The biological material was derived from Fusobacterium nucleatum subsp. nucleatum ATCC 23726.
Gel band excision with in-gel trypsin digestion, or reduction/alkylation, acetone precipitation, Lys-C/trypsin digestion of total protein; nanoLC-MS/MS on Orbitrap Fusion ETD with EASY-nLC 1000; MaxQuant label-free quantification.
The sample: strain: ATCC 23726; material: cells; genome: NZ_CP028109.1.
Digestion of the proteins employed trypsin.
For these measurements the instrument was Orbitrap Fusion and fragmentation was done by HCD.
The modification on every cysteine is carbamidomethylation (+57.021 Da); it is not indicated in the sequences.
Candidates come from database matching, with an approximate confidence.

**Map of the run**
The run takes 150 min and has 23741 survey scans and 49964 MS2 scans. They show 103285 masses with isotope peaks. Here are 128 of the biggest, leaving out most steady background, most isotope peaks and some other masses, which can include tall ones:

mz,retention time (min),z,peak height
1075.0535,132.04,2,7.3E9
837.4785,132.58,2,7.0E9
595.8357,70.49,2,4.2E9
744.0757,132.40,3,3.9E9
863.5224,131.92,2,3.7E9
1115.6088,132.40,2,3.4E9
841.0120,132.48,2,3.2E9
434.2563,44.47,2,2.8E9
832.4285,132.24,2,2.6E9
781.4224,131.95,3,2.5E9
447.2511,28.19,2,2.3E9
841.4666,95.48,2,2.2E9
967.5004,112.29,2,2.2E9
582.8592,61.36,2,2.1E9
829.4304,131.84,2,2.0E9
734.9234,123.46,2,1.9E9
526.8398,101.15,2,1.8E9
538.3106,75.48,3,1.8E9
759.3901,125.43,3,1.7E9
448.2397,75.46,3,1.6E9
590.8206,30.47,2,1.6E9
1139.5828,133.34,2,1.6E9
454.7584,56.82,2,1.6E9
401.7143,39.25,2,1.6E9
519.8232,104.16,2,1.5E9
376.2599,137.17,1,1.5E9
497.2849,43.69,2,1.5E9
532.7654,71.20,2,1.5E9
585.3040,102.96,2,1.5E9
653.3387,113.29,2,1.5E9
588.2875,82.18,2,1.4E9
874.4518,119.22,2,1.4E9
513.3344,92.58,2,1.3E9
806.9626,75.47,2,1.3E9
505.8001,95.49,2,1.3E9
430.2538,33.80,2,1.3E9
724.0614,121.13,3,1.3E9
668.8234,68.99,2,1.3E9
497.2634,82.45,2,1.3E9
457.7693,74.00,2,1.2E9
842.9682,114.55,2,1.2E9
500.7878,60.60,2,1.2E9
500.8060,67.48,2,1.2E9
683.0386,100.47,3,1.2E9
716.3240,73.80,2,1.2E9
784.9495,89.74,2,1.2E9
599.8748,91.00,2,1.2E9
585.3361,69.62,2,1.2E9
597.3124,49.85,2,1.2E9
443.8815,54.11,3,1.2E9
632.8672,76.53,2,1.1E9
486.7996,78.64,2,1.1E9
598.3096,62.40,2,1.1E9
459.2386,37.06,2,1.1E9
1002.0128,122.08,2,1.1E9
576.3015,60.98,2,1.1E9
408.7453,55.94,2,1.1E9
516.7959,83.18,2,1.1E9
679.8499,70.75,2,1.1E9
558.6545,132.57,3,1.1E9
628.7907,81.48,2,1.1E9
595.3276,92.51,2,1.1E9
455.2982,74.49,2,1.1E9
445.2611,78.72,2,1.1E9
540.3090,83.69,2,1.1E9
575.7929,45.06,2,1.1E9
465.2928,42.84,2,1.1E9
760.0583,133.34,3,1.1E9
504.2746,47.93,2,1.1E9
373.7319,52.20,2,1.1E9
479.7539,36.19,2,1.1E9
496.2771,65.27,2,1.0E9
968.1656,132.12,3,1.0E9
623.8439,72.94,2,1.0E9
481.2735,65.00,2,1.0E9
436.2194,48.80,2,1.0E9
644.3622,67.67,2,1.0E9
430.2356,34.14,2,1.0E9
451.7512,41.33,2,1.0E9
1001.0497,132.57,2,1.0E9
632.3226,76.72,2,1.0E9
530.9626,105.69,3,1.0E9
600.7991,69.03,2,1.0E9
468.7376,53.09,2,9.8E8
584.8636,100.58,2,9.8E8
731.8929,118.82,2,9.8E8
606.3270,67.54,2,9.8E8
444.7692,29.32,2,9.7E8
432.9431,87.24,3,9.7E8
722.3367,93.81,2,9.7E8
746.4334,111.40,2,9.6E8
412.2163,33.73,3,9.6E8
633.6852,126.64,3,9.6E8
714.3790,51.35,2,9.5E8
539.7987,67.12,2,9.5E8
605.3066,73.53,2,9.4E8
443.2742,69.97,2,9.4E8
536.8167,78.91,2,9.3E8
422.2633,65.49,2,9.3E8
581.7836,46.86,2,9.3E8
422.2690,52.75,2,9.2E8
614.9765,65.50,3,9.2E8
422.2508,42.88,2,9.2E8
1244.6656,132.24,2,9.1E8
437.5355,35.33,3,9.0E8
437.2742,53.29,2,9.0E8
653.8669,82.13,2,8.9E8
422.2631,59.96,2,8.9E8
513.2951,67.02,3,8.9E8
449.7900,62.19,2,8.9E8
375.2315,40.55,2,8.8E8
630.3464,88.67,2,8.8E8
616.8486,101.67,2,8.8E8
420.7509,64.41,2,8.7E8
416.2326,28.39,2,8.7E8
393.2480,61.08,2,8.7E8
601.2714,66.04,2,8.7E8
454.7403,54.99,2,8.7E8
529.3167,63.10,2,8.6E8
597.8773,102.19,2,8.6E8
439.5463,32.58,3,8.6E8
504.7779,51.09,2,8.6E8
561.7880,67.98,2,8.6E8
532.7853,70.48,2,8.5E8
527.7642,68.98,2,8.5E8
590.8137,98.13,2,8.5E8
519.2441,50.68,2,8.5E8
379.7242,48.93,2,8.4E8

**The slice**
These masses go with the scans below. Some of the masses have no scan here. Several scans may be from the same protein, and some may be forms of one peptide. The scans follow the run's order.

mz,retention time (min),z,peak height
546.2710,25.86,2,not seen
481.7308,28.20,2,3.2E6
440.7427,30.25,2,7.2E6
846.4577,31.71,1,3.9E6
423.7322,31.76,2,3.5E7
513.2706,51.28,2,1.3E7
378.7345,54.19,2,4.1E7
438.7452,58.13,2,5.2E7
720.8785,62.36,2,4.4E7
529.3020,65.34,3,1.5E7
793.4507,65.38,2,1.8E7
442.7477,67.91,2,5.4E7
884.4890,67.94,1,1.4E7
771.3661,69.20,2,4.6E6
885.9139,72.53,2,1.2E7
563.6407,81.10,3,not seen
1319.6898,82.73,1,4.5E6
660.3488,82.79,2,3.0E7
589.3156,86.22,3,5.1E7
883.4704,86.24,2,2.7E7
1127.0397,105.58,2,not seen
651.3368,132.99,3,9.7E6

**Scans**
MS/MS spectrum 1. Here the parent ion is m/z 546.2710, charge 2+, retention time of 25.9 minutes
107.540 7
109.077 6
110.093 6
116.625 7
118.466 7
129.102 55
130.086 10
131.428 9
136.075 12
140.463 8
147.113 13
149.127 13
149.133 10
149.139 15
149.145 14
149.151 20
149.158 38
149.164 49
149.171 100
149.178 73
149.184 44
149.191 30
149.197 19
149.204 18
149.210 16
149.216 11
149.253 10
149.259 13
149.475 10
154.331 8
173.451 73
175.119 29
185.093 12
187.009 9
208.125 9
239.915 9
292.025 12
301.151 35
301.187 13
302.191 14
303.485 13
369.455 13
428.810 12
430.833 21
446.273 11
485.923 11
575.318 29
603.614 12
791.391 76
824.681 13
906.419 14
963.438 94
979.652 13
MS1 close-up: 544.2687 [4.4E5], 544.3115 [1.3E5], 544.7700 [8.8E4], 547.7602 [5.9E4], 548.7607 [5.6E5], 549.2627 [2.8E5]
Matched peaks:
m/z 175.119: y1
m/z 446.273: y4
m/z 575.318: y5
m/z 791.391: y7
m/z 906.419: y8
m/z 963.438: y9
m/z 301.151: b3
Match: KGN[+0.9840]TDEAISR
Probability correct: 99%
Runners-up: none

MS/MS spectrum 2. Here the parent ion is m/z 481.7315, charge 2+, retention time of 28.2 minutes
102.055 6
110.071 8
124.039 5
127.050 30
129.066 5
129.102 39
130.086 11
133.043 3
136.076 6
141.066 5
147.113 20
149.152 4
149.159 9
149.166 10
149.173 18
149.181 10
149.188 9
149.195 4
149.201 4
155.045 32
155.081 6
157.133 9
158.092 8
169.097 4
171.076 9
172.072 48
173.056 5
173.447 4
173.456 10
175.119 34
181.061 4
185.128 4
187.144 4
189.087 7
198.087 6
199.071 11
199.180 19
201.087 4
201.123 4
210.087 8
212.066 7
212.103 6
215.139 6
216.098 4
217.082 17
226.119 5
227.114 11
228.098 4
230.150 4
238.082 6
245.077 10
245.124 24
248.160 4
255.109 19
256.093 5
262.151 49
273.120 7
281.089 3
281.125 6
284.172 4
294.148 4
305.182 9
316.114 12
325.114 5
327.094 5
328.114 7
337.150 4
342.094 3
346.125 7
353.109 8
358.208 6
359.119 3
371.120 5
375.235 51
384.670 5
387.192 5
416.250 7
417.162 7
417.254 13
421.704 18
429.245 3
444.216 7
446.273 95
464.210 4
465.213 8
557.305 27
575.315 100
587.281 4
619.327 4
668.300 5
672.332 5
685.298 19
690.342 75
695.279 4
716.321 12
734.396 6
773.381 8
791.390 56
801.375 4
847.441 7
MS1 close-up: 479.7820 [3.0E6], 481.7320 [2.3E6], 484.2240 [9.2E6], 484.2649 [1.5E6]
Relative to scan 1, the neutral mass is about 129.08 Da lighter. The peaks in common include that scan's y1, y4, y5 and y7. Shifted by that mass: scan 1's b3 to 172.072 (b2 here).
Matched peaks:
m/z 175.119: y1
m/z 262.151: y2
m/z 375.235: y3
m/z 446.273: y4
m/z 575.315: y5
m/z 690.342: y6
m/z 791.390: y7
m/z 172.072: b2
m/z 273.120: b3
m/z 158.092: y1-NH3
m/z 358.208: y3-NH3
m/z 429.245: y4-NH3
m/z 557.305: y5-H2O
m/z 672.332: y6-H2O
m/z 773.381: y7-H2O
m/z 387.192: y7-H2O++
m/z 444.216: y8-H2O++
m/z 155.045: b2-NH3
m/z 255.109: b3-H2O
m/z 256.093: b3-NH3
m/z 371.120: b4-NH3
m/z 245.124: a3
m/z 157.133: internal AI-CO
m/z 185.128: internal AI
m/z 189.087: internal TD-CO
m/z 198.087: internal NT-H2O
m/z 199.071: internal TD-H2O
m/z 201.087: internal EA
m/z 201.123: internal IS
m/z 216.098: internal NT
m/z 217.082: internal TD
m/z 245.077: internal DE
m/z 316.114: internal DEA
m/z 328.114: internal TDE-H2O
m/z 346.125: internal TDE
m/z 417.162: internal TDEA
m/z 102.055: immonium E
Match: GNTDEAISR
Probability correct: 99%
Runners-up: none

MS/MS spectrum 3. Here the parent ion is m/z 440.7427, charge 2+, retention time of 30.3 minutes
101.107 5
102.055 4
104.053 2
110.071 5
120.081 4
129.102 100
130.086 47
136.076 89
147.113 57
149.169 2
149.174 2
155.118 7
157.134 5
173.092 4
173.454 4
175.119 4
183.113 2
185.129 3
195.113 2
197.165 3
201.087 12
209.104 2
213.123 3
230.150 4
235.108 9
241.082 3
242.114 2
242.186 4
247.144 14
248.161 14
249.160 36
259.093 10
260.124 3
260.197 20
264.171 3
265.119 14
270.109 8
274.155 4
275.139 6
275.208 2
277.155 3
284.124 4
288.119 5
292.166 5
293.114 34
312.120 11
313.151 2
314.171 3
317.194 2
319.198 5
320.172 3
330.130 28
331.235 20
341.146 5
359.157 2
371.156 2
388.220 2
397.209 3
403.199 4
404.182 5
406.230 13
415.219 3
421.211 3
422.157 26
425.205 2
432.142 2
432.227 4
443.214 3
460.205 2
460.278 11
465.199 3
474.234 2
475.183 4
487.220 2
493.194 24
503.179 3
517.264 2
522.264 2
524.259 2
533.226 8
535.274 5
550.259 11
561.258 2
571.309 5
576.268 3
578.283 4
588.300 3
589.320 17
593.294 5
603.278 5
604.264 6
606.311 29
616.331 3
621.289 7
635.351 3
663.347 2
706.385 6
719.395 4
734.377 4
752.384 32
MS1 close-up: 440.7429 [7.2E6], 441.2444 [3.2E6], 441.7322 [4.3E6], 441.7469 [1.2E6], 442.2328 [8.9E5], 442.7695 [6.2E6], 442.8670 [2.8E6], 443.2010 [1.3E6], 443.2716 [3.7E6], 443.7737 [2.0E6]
Matched peaks:
m/z 147.113: y1
m/z 260.197: y2
m/z 331.235: y3
m/z 460.278: y4
m/z 589.320: y5
m/z 752.384: y6
m/z 292.166: b2
m/z 421.211: b3
m/z 621.289: b5
m/z 734.377: b6
m/z 129.102: y1-H2O
m/z 130.086: y1-NH3
m/z 242.186: y2-H2O
m/z 571.309: y5-H2O
m/z 274.155: b2-H2O
m/z 275.139: b2-NH3
m/z 403.199: b3-H2O
m/z 404.182: b3-NH3
m/z 533.226: b4-NH3
m/z 603.278: b5-H2O
m/z 604.264: b5-NH3
m/z 101.107: a1
m/z 264.171: a2
m/z 593.294: a5
m/z 432.227: precursor-NH3++
m/z 312.120: internal EEA-H2O
m/z 314.171: internal EAL
m/z 330.130: internal EEA
m/z 422.157: internal YEE
m/z 443.214: internal EEAL
m/z 493.194: internal YEEA
m/z 102.055: immonium E
m/z 136.076: immonium Y
Match: KYEEALK
Probability correct: 50%
Runners-up: KYEEAIK (prob. 50%)
Mass alone cannot separate the I and L versions.
Probable co-eluting peptide: YIAESATK [z=2] - y2 248.161, b2 277.155, y3 319.198, y4 406.230, y5 535.274, y6 606.311, y7 719.395

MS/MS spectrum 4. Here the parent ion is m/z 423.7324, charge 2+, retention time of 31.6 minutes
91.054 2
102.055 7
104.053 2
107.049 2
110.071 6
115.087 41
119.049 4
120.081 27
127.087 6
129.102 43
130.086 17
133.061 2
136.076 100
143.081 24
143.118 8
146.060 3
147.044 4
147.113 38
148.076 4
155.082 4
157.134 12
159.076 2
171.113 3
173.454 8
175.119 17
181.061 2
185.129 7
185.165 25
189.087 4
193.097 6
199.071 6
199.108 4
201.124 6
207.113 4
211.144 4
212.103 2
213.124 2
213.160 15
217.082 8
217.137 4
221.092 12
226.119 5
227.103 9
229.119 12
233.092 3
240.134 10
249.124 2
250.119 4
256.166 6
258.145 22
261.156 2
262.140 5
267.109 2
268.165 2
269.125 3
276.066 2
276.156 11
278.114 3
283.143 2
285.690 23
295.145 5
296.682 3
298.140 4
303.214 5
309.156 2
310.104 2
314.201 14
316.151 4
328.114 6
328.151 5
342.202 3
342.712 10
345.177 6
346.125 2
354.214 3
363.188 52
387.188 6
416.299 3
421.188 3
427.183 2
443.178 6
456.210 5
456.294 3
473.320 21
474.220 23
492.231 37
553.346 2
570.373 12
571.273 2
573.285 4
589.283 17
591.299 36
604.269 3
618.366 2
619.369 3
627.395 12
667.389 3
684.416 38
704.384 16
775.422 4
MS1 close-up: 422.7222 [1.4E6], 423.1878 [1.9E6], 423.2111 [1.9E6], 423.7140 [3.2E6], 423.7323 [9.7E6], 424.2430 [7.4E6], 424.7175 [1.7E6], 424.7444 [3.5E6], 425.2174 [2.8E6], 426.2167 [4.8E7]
Matched peaks:
m/z 147.113: y1
m/z 276.156: y2
m/z 363.188: y3
m/z 492.231: y4
m/z 591.299: y5
m/z 704.384: y6
m/z 775.422: y7
m/z 143.081: b2
m/z 256.166: b3
m/z 129.102: y1-H2O
m/z 130.086: y1-NH3
m/z 258.145: y2-H2O
m/z 345.177: y3-H2O
m/z 474.220: y4-H2O
m/z 573.285: y5-H2O
m/z 115.087: a2
m/z 298.140: internal VES-H2O
m/z 316.151: internal VES
m/z 328.114: internal ESE-H2O
m/z 342.202: internal LVE
m/z 346.125: internal ESE
m/z 102.055: immonium E
Match: AALVESEK
Probability correct: 99%
Runners-up: none

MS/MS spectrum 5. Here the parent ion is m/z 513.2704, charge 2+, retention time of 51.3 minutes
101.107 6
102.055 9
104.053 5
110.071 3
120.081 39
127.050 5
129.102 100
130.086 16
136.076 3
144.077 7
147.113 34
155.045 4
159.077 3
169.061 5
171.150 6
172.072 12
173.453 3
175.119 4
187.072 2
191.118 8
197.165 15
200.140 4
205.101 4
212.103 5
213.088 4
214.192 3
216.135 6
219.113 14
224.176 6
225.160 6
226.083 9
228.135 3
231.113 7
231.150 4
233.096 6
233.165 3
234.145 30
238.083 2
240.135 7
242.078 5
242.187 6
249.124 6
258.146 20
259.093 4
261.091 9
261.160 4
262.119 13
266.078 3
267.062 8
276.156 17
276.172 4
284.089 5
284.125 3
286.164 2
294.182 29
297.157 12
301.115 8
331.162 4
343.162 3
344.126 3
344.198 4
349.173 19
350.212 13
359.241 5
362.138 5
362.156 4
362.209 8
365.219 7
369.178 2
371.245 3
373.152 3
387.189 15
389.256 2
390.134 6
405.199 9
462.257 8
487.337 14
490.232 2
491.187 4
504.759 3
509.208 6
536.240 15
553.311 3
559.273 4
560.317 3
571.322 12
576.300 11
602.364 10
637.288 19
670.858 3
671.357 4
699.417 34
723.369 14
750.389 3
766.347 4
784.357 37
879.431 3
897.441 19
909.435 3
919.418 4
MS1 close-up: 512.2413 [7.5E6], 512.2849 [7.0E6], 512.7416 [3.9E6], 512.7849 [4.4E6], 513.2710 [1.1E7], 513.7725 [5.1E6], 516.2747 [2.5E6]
Matched peaks:
m/z 147.113: y1
m/z 276.156: y2
m/z 405.199: y3
m/z 536.240: y4
m/z 637.288: y5
m/z 784.357: y6
m/z 897.441: y7
m/z 242.187: b2
m/z 389.256: b3
m/z 750.389: b6
m/z 879.431: b7
m/z 129.102: y1-H2O
m/z 130.086: y1-NH3
m/z 258.146: y2-H2O
m/z 387.189: y3-H2O
m/z 766.347: y6-H2O
m/z 224.176: b2-H2O
m/z 225.160: b2-NH3
m/z 371.245: b3-H2O
m/z 101.107: a1
m/z 214.192: a2
m/z 504.759: precursor-NH3++
m/z 344.126: internal TME-H2O
m/z 344.198: internal LFT-H2O
m/z 362.138: internal TME
m/z 362.209: internal LFT
m/z 390.134: internal MEE
m/z 509.208: internal FTME
m/z 102.055: immonium E
m/z 104.053: immonium M
m/z 120.081: immonium F
Match: KLFTMEEK
Probability correct: 99%
Runners-up: none
Probable co-eluting peptide: NGEFNIDSK [z=2] - b2 172.072, y2 234.145, b3 301.115, y3 349.173, y4 462.257, y5 576.300, y6 723.369, y8 909.435

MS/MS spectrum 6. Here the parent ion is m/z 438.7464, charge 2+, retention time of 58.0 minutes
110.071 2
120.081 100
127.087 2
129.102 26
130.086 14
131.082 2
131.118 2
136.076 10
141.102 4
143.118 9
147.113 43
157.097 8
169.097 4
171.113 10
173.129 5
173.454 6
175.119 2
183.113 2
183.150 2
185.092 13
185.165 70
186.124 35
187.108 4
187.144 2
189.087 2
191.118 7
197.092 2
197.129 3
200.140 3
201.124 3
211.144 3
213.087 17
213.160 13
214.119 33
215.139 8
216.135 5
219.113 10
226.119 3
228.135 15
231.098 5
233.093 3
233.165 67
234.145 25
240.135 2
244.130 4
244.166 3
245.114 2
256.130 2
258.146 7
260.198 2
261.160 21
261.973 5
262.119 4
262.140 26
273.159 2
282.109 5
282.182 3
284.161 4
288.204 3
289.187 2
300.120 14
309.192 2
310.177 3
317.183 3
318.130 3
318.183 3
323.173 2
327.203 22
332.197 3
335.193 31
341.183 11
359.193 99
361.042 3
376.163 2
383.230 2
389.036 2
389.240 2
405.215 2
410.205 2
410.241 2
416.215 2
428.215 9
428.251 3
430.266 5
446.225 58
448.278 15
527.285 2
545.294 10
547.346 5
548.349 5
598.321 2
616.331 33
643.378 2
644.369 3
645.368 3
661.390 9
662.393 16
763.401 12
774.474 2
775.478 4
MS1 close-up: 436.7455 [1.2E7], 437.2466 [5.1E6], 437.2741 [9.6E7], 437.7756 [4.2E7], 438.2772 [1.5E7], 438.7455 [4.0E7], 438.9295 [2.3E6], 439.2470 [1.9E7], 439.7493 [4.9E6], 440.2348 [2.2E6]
Matched peaks:
m/z 147.113: y1
m/z 262.140: y2
m/z 359.193: y3
m/z 446.225: y4
m/z 545.294: y5
m/z 616.331: y6
m/z 763.401: y7
m/z 261.160: b2
m/z 332.197: b3
m/z 129.102: y1-H2O
m/z 130.086: y1-NH3
m/z 244.130: y2-H2O
m/z 245.114: y2-NH3
m/z 341.183: y3-H2O
m/z 428.215: y4-H2O
m/z 527.285: y5-H2O
m/z 598.321: y6-H2O
m/z 233.165: a2
m/z 143.118: internal AV-CO
m/z 157.097: internal SP-CO
m/z 169.097: internal VS-H2O
m/z 171.113: internal AV
m/z 185.092: internal SP
m/z 187.108: internal VS
m/z 191.118: internal FA-CO
m/z 213.087: internal PD
m/z 219.113: internal FA
m/z 240.135: internal AVS-H2O
m/z 258.146: internal AVS
m/z 282.109: internal SPD-H2O
m/z 284.161: internal VSP
m/z 300.120: internal SPD
m/z 318.183: internal FAV
m/z 405.215: internal FAVS
m/z 120.081: immonium F
Match: LFAVSPDK
Probability correct: 99%
Runners-up: none
Probable co-eluting peptide: VINVLTSK [z=2] - b2 213.160, y2 234.145, b3 327.203, y3 335.193, y4 448.278, y5 547.346, y6 661.390, y7 774.474

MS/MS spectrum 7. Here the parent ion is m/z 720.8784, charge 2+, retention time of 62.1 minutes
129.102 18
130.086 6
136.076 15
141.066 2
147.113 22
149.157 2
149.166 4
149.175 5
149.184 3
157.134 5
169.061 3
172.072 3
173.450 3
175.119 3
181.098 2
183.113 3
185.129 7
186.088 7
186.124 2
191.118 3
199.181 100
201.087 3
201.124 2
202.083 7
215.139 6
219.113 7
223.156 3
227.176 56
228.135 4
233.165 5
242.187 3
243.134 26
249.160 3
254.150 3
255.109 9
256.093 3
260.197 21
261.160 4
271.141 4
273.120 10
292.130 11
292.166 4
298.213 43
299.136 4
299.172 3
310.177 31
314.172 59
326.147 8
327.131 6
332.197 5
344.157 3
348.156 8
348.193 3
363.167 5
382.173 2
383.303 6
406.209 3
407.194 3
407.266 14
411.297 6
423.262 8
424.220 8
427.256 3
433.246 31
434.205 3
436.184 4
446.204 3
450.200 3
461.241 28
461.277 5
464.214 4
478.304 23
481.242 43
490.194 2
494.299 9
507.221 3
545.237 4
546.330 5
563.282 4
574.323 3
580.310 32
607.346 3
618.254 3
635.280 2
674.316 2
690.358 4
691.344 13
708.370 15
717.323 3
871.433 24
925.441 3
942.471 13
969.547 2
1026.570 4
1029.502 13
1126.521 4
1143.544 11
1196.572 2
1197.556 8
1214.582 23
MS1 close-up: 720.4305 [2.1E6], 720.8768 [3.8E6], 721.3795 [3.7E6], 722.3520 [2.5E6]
Matched peaks:
m/z 147.113: y1
m/z 310.177: y2
m/z 424.220: y3
m/z 481.242: y4
m/z 580.310: y5
m/z 708.370: y6
m/z 871.433: y7
m/z 942.471: y8
m/z 1029.502: y9
m/z 1143.544: y10
m/z 1214.582: y11
m/z 227.176: b2
m/z 298.213: b3
m/z 129.102: y1-H2O
m/z 130.086: y1-NH3
m/z 292.166: y2-H2O
m/z 406.209: y3-H2O
m/z 407.194: y3-NH3
m/z 464.214: y4-NH3
m/z 563.282: y5-NH3
m/z 691.344: y6-NH3
m/z 925.441: y8-NH3
m/z 1126.521: y10-NH3
m/z 1196.572: y11-H2O
m/z 1197.556: y11-NH3
m/z 199.181: a2
m/z 157.134: internal IA-CO
m/z 172.072: internal GN
m/z 185.129: internal IA
m/z 186.088: internal AN
m/z 202.083: internal NS
m/z 228.135: internal QV
m/z 255.109: internal ANS-H2O
m/z 271.141: internal VGN
m/z 273.120: internal ANS
m/z 292.130: internal YQ
m/z 299.172: internal IAN
m/z 344.157: internal ANSA
m/z 363.167: internal AYQ
m/z 434.205: internal VGNY
m/z 436.184: internal NSAY
m/z 450.200: internal SAYQ
m/z 136.076: immonium Y
Match: IIANSAYQVGNYK
Probability correct: 99%
Runners-up: none

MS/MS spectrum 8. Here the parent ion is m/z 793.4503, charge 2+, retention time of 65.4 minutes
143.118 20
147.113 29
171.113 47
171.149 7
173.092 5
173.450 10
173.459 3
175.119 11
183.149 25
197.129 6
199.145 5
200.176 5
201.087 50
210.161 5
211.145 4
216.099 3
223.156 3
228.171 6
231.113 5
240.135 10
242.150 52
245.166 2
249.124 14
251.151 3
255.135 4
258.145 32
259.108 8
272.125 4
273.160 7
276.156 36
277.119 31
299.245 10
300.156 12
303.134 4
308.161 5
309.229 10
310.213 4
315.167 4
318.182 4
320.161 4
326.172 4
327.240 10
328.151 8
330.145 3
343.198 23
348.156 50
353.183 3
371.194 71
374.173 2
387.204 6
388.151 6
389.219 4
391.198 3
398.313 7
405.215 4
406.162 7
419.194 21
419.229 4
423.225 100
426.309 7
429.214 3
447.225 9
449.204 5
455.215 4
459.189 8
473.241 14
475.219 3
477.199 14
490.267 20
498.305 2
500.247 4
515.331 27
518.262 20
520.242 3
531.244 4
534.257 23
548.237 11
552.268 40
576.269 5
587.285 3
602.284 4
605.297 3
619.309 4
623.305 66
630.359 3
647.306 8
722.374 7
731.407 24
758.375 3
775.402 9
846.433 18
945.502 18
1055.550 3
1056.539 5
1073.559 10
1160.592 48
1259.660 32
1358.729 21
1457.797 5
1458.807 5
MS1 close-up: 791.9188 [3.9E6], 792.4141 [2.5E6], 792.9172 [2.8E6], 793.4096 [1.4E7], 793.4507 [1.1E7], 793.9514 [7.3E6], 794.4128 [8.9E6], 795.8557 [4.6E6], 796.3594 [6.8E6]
Matched peaks:
m/z 175.119: y1
m/z 515.331: y4
m/z 630.359: y5
m/z 731.407: y6
m/z 846.433: y7
m/z 945.502: y8
m/z 1073.559: y9
m/z 1160.592: y10
m/z 1259.660: y11
m/z 1358.729: y12
m/z 1457.797: y13
m/z 228.171: b2
m/z 327.240: b3
m/z 426.309: b4
m/z 498.305: y4-NH3
m/z 1055.550: y9-H2O
m/z 1056.539: y9-NH3
m/z 210.161: b2-H2O
m/z 211.145: b2-NH3
m/z 309.229: b3-H2O
m/z 310.213: b3-NH3
m/z 200.176: a2
m/z 299.245: a3
m/z 398.313: a4
m/z 315.167: internal VSQ
m/z 1458.807: y13 isotope
Match: KVVVSQVDTDNIIR
Probability correct: 99%
Runners-up: none

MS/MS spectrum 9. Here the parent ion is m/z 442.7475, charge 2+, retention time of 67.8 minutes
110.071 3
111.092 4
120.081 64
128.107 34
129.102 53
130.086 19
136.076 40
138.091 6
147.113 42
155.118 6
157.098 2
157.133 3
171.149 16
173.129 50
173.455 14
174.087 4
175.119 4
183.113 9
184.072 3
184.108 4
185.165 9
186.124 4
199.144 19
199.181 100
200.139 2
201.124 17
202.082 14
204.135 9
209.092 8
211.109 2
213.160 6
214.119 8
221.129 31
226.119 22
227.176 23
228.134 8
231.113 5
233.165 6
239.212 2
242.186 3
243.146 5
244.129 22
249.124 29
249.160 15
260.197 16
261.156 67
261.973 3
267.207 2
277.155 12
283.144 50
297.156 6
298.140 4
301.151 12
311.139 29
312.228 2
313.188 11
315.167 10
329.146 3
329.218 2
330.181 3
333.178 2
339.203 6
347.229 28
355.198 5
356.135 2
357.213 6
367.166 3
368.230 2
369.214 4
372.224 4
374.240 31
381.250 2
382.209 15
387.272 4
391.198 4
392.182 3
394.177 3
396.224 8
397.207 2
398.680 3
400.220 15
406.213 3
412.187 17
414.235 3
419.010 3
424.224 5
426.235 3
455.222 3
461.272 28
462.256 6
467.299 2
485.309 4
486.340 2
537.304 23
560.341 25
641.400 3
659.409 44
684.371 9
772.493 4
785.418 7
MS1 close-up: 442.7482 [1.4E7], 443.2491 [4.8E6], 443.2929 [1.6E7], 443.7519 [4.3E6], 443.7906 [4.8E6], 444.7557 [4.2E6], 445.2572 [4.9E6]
Matched peaks:
m/z 147.113: y1
m/z 261.156: y2
m/z 374.240: y3
m/z 537.304: y4
m/z 684.371: y5
m/z 785.418: y6
m/z 201.124: b2
m/z 129.102: y1-H2O
m/z 130.086: y1-NH3
m/z 243.146: y2-H2O
m/z 244.129: y2-NH3
m/z 357.213: y3-NH3
m/z 183.113: b2-H2O
m/z 330.181: b3-H2O
m/z 173.129: a2
m/z 391.198: internal YLN
m/z 394.177: internal TFY-H2O
m/z 412.187: internal TFY
m/z 424.224: internal FYL
m/z 120.081: immonium F
m/z 136.076: immonium Y
Match: VTFYLNK
Probability correct: 99%
Runners-up: none
Probable co-eluting peptide: LIVVNSLK [z=2] - b2 227.176, y2 260.197, y3 347.229, y4 461.272, y5 560.341, y6 659.409, y7 772.493

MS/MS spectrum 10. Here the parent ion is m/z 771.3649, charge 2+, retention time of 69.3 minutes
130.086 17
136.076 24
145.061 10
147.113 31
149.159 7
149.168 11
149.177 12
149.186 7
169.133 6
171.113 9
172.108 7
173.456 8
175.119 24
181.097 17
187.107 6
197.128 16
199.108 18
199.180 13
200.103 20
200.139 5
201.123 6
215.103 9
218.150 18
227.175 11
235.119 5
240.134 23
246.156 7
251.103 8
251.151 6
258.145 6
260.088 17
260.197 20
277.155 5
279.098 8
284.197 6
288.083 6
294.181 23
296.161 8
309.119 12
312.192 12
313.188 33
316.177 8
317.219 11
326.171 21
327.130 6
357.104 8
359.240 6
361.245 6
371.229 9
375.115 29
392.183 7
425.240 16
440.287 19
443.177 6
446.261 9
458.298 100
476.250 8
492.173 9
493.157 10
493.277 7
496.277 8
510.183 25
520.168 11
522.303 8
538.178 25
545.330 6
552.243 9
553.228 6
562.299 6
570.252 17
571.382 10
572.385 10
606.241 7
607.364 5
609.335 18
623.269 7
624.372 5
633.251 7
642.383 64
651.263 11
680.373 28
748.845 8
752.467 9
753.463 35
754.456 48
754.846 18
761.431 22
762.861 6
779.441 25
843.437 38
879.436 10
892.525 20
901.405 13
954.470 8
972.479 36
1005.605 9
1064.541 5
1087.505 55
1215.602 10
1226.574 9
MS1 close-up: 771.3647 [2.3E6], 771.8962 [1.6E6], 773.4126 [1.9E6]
Matched peaks:
m/z 175.119: y1
m/z 246.156: y2
m/z 359.240: y3
m/z 522.303: y4
m/z 609.335: y5
m/z 680.373: y6
m/z 843.437: y7
m/z 972.479: y8
m/z 1087.505: y9
m/z 1215.602: y10
m/z 327.130: b3
m/z 570.252: b5
m/z 954.470: y8-H2O
m/z 309.119: b3-H2O
m/z 552.243: b5-H2O
m/z 553.228: b5-NH3
m/z 136.076: immonium Y
Match: [-17.0265]-QSQKDEYASYLAR
Probability correct: 99%
Runners-up: none

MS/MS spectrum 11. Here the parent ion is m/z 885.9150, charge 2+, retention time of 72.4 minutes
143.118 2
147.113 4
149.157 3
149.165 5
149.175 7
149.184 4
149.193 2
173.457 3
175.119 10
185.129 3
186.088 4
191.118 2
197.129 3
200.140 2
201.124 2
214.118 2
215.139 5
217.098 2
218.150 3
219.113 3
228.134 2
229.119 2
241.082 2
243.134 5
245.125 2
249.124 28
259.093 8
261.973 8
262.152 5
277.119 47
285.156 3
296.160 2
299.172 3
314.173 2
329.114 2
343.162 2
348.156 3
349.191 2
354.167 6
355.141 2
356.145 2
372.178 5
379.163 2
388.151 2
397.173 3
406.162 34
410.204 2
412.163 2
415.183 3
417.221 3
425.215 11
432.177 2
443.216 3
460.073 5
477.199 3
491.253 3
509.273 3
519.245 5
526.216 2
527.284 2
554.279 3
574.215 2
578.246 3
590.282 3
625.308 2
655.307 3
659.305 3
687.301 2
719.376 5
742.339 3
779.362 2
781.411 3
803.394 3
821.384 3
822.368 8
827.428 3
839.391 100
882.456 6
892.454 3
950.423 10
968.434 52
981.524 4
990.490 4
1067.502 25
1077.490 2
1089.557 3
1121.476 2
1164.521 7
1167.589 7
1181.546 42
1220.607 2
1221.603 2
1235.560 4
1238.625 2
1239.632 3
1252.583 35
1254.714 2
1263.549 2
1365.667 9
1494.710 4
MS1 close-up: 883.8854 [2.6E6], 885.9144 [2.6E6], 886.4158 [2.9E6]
Matched peaks:
m/z 175.119: y1
m/z 262.152: y2
m/z 425.215: y3
m/z 655.307: y5
m/z 742.339: y6
m/z 839.391: y7
m/z 968.434: y8
m/z 1067.502: y9
m/z 1181.546: y10
m/z 1252.583: y11
m/z 1365.667: y12
m/z 1494.710: y13
m/z 277.119: b2
m/z 406.162: b3
m/z 519.245: b4
m/z 590.282: b5
m/z 803.394: b7
m/z 245.125: y2-NH3
m/z 821.384: y7-H2O
m/z 822.368: y7-NH3
m/z 950.423: y8-H2O
m/z 1164.521: y10-NH3
m/z 1235.560: y11-NH3
m/z 388.151: b3-H2O
m/z 687.301: b6-NH3
m/z 249.124: a2
m/z 491.253: a4
m/z 185.129: internal LA
m/z 186.088: internal AN
m/z 201.124: internal VE-CO
m/z 214.118: internal NV
m/z 215.139: internal EL-CO
m/z 229.119: internal VE
m/z 241.082: internal EE-H2O
m/z 243.134: internal EL
m/z 259.093: internal EE
m/z 285.156: internal ANV
m/z 296.160: internal ELA-H2O
m/z 299.172: internal LAN
m/z 314.173: internal ELA
m/z 343.162: internal NVE
m/z 354.167: internal EEL-H2O
m/z 372.178: internal EEL
m/z 415.183: internal EPST
m/z 443.216: internal EELA
m/z 578.246: internal PSTEY
Match: FEELANVEPSTEYSR
Probability correct: 99%
Runners-up: none

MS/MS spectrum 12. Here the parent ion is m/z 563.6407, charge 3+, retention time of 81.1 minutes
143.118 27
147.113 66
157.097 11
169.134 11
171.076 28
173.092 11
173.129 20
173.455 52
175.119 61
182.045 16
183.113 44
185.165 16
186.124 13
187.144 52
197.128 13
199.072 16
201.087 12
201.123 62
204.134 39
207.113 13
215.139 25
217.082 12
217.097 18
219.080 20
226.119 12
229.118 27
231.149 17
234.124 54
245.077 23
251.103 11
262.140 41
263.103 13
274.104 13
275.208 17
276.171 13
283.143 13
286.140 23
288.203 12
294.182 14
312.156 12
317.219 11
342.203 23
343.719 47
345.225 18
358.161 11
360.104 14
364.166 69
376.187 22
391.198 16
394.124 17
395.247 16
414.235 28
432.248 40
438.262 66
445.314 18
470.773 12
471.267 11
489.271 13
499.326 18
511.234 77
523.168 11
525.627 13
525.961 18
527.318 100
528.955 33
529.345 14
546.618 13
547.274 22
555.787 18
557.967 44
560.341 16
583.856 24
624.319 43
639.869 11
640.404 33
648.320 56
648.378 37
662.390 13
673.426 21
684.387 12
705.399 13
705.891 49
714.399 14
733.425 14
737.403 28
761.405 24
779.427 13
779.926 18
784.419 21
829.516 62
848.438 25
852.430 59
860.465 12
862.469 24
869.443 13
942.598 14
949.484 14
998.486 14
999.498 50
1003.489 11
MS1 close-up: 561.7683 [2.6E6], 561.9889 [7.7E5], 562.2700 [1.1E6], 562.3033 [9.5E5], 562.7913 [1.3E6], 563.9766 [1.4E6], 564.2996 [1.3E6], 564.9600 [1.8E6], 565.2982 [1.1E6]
Matched peaks:
m/z 175.119: y1
m/z 288.203: y2
m/z 343.719: y5++
m/z 438.262: y10+++
m/z 714.399: y11++
m/z 525.627: y12+++
m/z 1003.489: b8
m/z 470.773: y7-NH3++
m/z 527.318: y8-NH3++
m/z 583.856: y9-NH3++
m/z 648.378: y10-NH3++
m/z 705.399: y11-H2O++
m/z 705.891: y11-NH3++
m/z 779.427: y12-NH3++
m/z 234.124: a2
m/z 557.967: precursor-NH3+++
m/z 358.161: internal DEI
m/z 525.961: y12+++ isotope
m/z 779.926: y12-NH3++ isotope
Match: NFDEIIRDREIIR
Probability correct: 85%
Runners-up: none of these (prob. 15%)

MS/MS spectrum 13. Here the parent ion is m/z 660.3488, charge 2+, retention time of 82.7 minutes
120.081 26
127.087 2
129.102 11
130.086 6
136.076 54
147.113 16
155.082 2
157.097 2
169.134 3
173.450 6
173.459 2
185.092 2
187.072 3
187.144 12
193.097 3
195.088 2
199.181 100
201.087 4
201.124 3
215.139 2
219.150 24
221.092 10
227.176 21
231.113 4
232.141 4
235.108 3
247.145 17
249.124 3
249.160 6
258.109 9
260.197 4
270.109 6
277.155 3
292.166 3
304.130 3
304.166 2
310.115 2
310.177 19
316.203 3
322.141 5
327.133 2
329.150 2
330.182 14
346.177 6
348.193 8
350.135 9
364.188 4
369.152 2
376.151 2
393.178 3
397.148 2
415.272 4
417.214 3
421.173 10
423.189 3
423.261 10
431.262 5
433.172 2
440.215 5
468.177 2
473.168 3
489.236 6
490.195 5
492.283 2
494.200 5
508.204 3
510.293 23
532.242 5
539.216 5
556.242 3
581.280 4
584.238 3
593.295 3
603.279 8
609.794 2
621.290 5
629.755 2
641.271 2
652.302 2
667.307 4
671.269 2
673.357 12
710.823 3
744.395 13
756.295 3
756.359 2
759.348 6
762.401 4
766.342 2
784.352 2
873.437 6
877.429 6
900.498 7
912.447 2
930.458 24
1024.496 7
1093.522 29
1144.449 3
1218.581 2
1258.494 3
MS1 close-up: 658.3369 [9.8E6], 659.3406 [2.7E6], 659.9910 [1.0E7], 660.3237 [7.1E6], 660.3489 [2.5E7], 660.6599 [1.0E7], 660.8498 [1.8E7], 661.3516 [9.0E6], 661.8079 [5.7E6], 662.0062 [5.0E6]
Matched peaks:
m/z 147.113: y1
m/z 310.177: y2
m/z 423.261: y3
m/z 510.293: y4
m/z 673.357: y5
m/z 744.395: y6
m/z 873.437: y7
m/z 930.458: y8
m/z 1093.522: y9
m/z 227.176: b2
m/z 129.102: y1-H2O
m/z 130.086: y1-NH3
m/z 292.166: y2-H2O
m/z 492.283: y4-H2O
m/z 364.188: y6-NH3++
m/z 912.447: y8-H2O
m/z 199.181: a2
m/z 187.072: internal GE
m/z 193.097: internal YG-CO
m/z 201.087: internal EA
m/z 201.124: internal SL
m/z 221.092: internal YG
m/z 235.108: internal AY
m/z 249.160: internal IY-CO
m/z 258.109: internal GEA
m/z 277.155: internal IY
m/z 304.130: internal AYS-H2O
m/z 322.141: internal AYS
m/z 350.135: internal YGE
m/z 421.173: internal YGEA
m/z 136.076: immonium Y
Match: LIYGEAYSLYK
Probability correct: 99%
Runners-up: none

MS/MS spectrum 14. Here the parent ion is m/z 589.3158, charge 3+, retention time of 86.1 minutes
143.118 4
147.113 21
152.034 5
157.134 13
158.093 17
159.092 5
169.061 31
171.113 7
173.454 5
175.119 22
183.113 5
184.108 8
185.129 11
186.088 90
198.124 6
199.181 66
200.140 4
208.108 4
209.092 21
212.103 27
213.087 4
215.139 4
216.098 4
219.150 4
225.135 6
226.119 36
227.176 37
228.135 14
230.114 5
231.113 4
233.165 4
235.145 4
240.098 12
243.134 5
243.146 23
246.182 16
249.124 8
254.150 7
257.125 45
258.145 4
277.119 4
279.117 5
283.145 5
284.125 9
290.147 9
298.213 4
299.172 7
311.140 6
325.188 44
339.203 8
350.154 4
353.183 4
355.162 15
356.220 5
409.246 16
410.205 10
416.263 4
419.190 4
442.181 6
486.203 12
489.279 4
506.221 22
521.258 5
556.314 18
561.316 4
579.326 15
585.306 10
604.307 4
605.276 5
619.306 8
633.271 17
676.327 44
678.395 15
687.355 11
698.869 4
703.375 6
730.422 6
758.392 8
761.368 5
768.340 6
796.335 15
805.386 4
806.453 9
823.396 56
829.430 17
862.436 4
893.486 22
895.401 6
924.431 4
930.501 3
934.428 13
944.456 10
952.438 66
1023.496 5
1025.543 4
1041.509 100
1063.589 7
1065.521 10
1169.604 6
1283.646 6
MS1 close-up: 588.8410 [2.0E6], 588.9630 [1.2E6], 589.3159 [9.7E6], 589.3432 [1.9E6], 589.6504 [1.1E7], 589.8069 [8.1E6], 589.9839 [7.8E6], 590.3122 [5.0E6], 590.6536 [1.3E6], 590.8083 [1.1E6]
Matched peaks:
m/z 147.113: y1
m/z 246.182: y2
m/z 409.246: y3
m/z 556.314: y4
m/z 687.355: y5
m/z 758.392: y6
m/z 829.430: y7
m/z 944.456: y8
m/z 1041.509: y9
m/z 521.258: y9++
m/z 1169.604: y10
m/z 585.306: y10++
m/z 1283.646: y11
m/z 698.869: y12++
m/z 186.088: b2
m/z 257.125: b3
m/z 1023.496: y9-H2O
m/z 169.061: b2-NH3
m/z 240.098: b3-NH3
m/z 353.183: b4-NH3
m/z 579.326: b6-H2O
m/z 158.093: a2
m/z 284.125: internal PDA
m/z 298.213: internal ALL
m/z 299.172: internal NAL
m/z 350.154: internal AMF
m/z 355.162: internal PDAA
m/z 410.205: internal FYV
m/z 442.181: internal MFY
m/z 486.203: internal PDAAM
m/z 633.271: internal PDAAMF
Match: ANALLNKPDAAMFYVK
Probability correct: 99%
Runners-up: none

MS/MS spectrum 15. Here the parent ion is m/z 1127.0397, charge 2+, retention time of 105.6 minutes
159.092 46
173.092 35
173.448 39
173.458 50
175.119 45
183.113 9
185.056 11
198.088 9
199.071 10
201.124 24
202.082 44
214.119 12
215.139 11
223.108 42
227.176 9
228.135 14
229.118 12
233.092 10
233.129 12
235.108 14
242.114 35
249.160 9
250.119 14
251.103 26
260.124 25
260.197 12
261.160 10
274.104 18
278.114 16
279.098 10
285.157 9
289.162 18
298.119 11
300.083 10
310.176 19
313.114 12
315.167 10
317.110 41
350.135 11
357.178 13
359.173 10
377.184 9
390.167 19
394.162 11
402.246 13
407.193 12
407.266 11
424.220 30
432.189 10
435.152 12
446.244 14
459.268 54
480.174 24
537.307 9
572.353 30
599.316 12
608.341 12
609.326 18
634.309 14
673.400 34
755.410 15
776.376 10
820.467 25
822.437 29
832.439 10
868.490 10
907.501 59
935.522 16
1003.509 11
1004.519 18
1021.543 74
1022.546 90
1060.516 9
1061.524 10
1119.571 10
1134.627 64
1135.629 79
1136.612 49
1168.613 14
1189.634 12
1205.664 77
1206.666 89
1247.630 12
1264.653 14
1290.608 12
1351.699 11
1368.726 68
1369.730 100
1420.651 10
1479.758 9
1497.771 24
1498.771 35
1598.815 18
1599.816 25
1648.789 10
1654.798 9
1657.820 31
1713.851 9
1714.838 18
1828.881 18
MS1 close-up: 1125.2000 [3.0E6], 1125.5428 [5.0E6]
Matched peaks:
m/z 310.176: y2
m/z 424.220: y3
m/z 537.307: y4
m/z 608.341: y5
m/z 755.410: y6
m/z 868.490: y7
m/z 1168.613: y9
m/z 1368.726: y11
m/z 202.082: b2
m/z 317.110: b3
m/z 480.174: b4
m/z 407.193: y3-NH3
m/z 1351.699: y11-NH3
m/z 1479.758: y12-NH3
m/z 185.056: b2-NH3
m/z 300.083: b3-NH3
m/z 1369.730: y11 isotope
Match: NSDYYNQSIYHIFAINYK
Probability correct: 90%
Runners-up: none
Probable co-eluting peptide: TASYNDTEYALNSFTLGGGIR [z=2] - b2 173.092, y1 175.119, b3 260.124, y4 402.246, y5 459.268, y6 572.353, y7 673.400, y8 820.467, y9 907.501, y10 1021.543, y11 1134.627, y12 1205.664, y14 1497.771, y15 1598.815, y16 1713.851

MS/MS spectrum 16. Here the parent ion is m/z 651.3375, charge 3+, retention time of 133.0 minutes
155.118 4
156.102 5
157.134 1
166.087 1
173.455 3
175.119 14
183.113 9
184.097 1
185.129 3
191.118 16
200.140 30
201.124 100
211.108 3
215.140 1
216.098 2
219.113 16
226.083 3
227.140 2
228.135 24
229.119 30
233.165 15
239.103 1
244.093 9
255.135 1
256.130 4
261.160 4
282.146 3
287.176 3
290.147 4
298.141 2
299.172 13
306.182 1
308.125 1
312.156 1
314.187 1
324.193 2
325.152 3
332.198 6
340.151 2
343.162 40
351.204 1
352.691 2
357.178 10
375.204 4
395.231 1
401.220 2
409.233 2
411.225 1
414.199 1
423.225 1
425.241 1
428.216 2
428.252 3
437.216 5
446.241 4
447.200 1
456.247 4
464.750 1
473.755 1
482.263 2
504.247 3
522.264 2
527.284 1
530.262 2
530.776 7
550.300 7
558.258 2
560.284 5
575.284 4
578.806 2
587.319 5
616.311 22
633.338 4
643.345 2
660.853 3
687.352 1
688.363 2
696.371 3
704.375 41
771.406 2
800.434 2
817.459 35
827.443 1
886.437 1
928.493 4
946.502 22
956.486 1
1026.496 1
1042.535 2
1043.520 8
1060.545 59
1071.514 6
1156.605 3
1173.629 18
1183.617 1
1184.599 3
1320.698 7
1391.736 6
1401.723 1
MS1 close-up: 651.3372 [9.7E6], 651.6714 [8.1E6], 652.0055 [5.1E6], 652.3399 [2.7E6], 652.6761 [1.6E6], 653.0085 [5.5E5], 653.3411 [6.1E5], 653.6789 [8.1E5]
Matched peaks:
m/z 261.160: y2
m/z 375.204: y3
m/z 244.093: b2
m/z 956.486: b9
m/z 560.284: b10++
m/z 226.083: b2-H2O
m/z 216.098: a2
m/z 928.493: a9
Match: ENNEAAKKAYTEIINNK at M+2
Probability correct: 15%
Runners-up: INITSLNSYEVKKDGDR (prob. 15%); none of these (prob. 70%)
The fragments do not clearly separate these candidates.

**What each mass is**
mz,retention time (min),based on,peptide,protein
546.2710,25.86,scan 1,KGN[+0.9840]TDEAISR,Tetratricopeptide repeat protein (D5RCU1)
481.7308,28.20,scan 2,GNTDEAISR,Tetratricopeptide repeat protein (D5RCU1)
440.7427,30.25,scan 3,KYEEALK (I or L uncertain),Tetratricopeptide repeat protein (D5RCU1)
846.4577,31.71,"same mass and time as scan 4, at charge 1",AALVESEK,Tetratricopeptide repeat protein (D5RCU1)
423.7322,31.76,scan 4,AALVESEK,Tetratricopeptide repeat protein (D5RCU1)
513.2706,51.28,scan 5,KLFTMEEK,Tetratricopeptide repeat protein (D5RCU1)
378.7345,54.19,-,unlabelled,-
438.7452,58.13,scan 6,LFAVSPDK,Tetratricopeptide repeat protein (D5RCU1)
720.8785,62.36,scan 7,IIANSAYQVGNYK,Tetratricopeptide repeat protein (D5RCU1)
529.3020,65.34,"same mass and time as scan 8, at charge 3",KVVVSQVDTDNIIR,Tetratricopeptide repeat protein (D5RCU1)
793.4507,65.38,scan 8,KVVVSQVDTDNIIR,Tetratricopeptide repeat protein (D5RCU1)
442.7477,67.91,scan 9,VTFYLNK,Tetratricopeptide repeat protein (D5RCU1)
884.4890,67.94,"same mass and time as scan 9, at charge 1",VTFYLNK,Tetratricopeptide repeat protein (D5RCU1)
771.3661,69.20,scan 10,[-17.0265]-QSQKDEYASYLAR,Tetratricopeptide repeat protein (D5RCU1)
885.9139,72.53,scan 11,FEELANVEPSTEYSR,Tetratricopeptide repeat protein (D5RCU1)
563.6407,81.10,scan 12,NFDEIIRDREIIR,Tetratricopeptide repeat protein (D5RCU1)
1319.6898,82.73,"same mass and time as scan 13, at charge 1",LIYGEAYSLYK,Tetratricopeptide repeat protein (D5RCU1)
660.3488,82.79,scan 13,LIYGEAYSLYK,Tetratricopeptide repeat protein (D5RCU1)
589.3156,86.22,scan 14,ANALLNKPDAAMFYVK,Tetratricopeptide repeat protein (D5RCU1)
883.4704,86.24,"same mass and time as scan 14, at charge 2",ANALLNKPDAAMFYVK,Tetratricopeptide repeat protein (D5RCU1)
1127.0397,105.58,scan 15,NSDYYNQSIYHIFAINYK,Tetratricopeptide repeat protein (D5RCU1)
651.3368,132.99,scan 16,ENNEAAKKAYTEIINNK at M+2 (only a guess),"a variant or close relative of Tetratricopeptide repeat protein (D5RCU1), if the peptide is right"

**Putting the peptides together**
- Scans 1, 2, 3, 4, 5, 6, 7, 8, 9, 10, 11, 12, 13, 14 and 15: 15 peptides of Tetratricopeptide repeat protein (HMPREF0397_1026, D5RCU1). These scans cover residues 38-45, 82-118, 211-235, 254-260, 302-312, 315-321, 328-345, 348-387 and 396-403 of its 936 residues. Scan 16 may belong here too.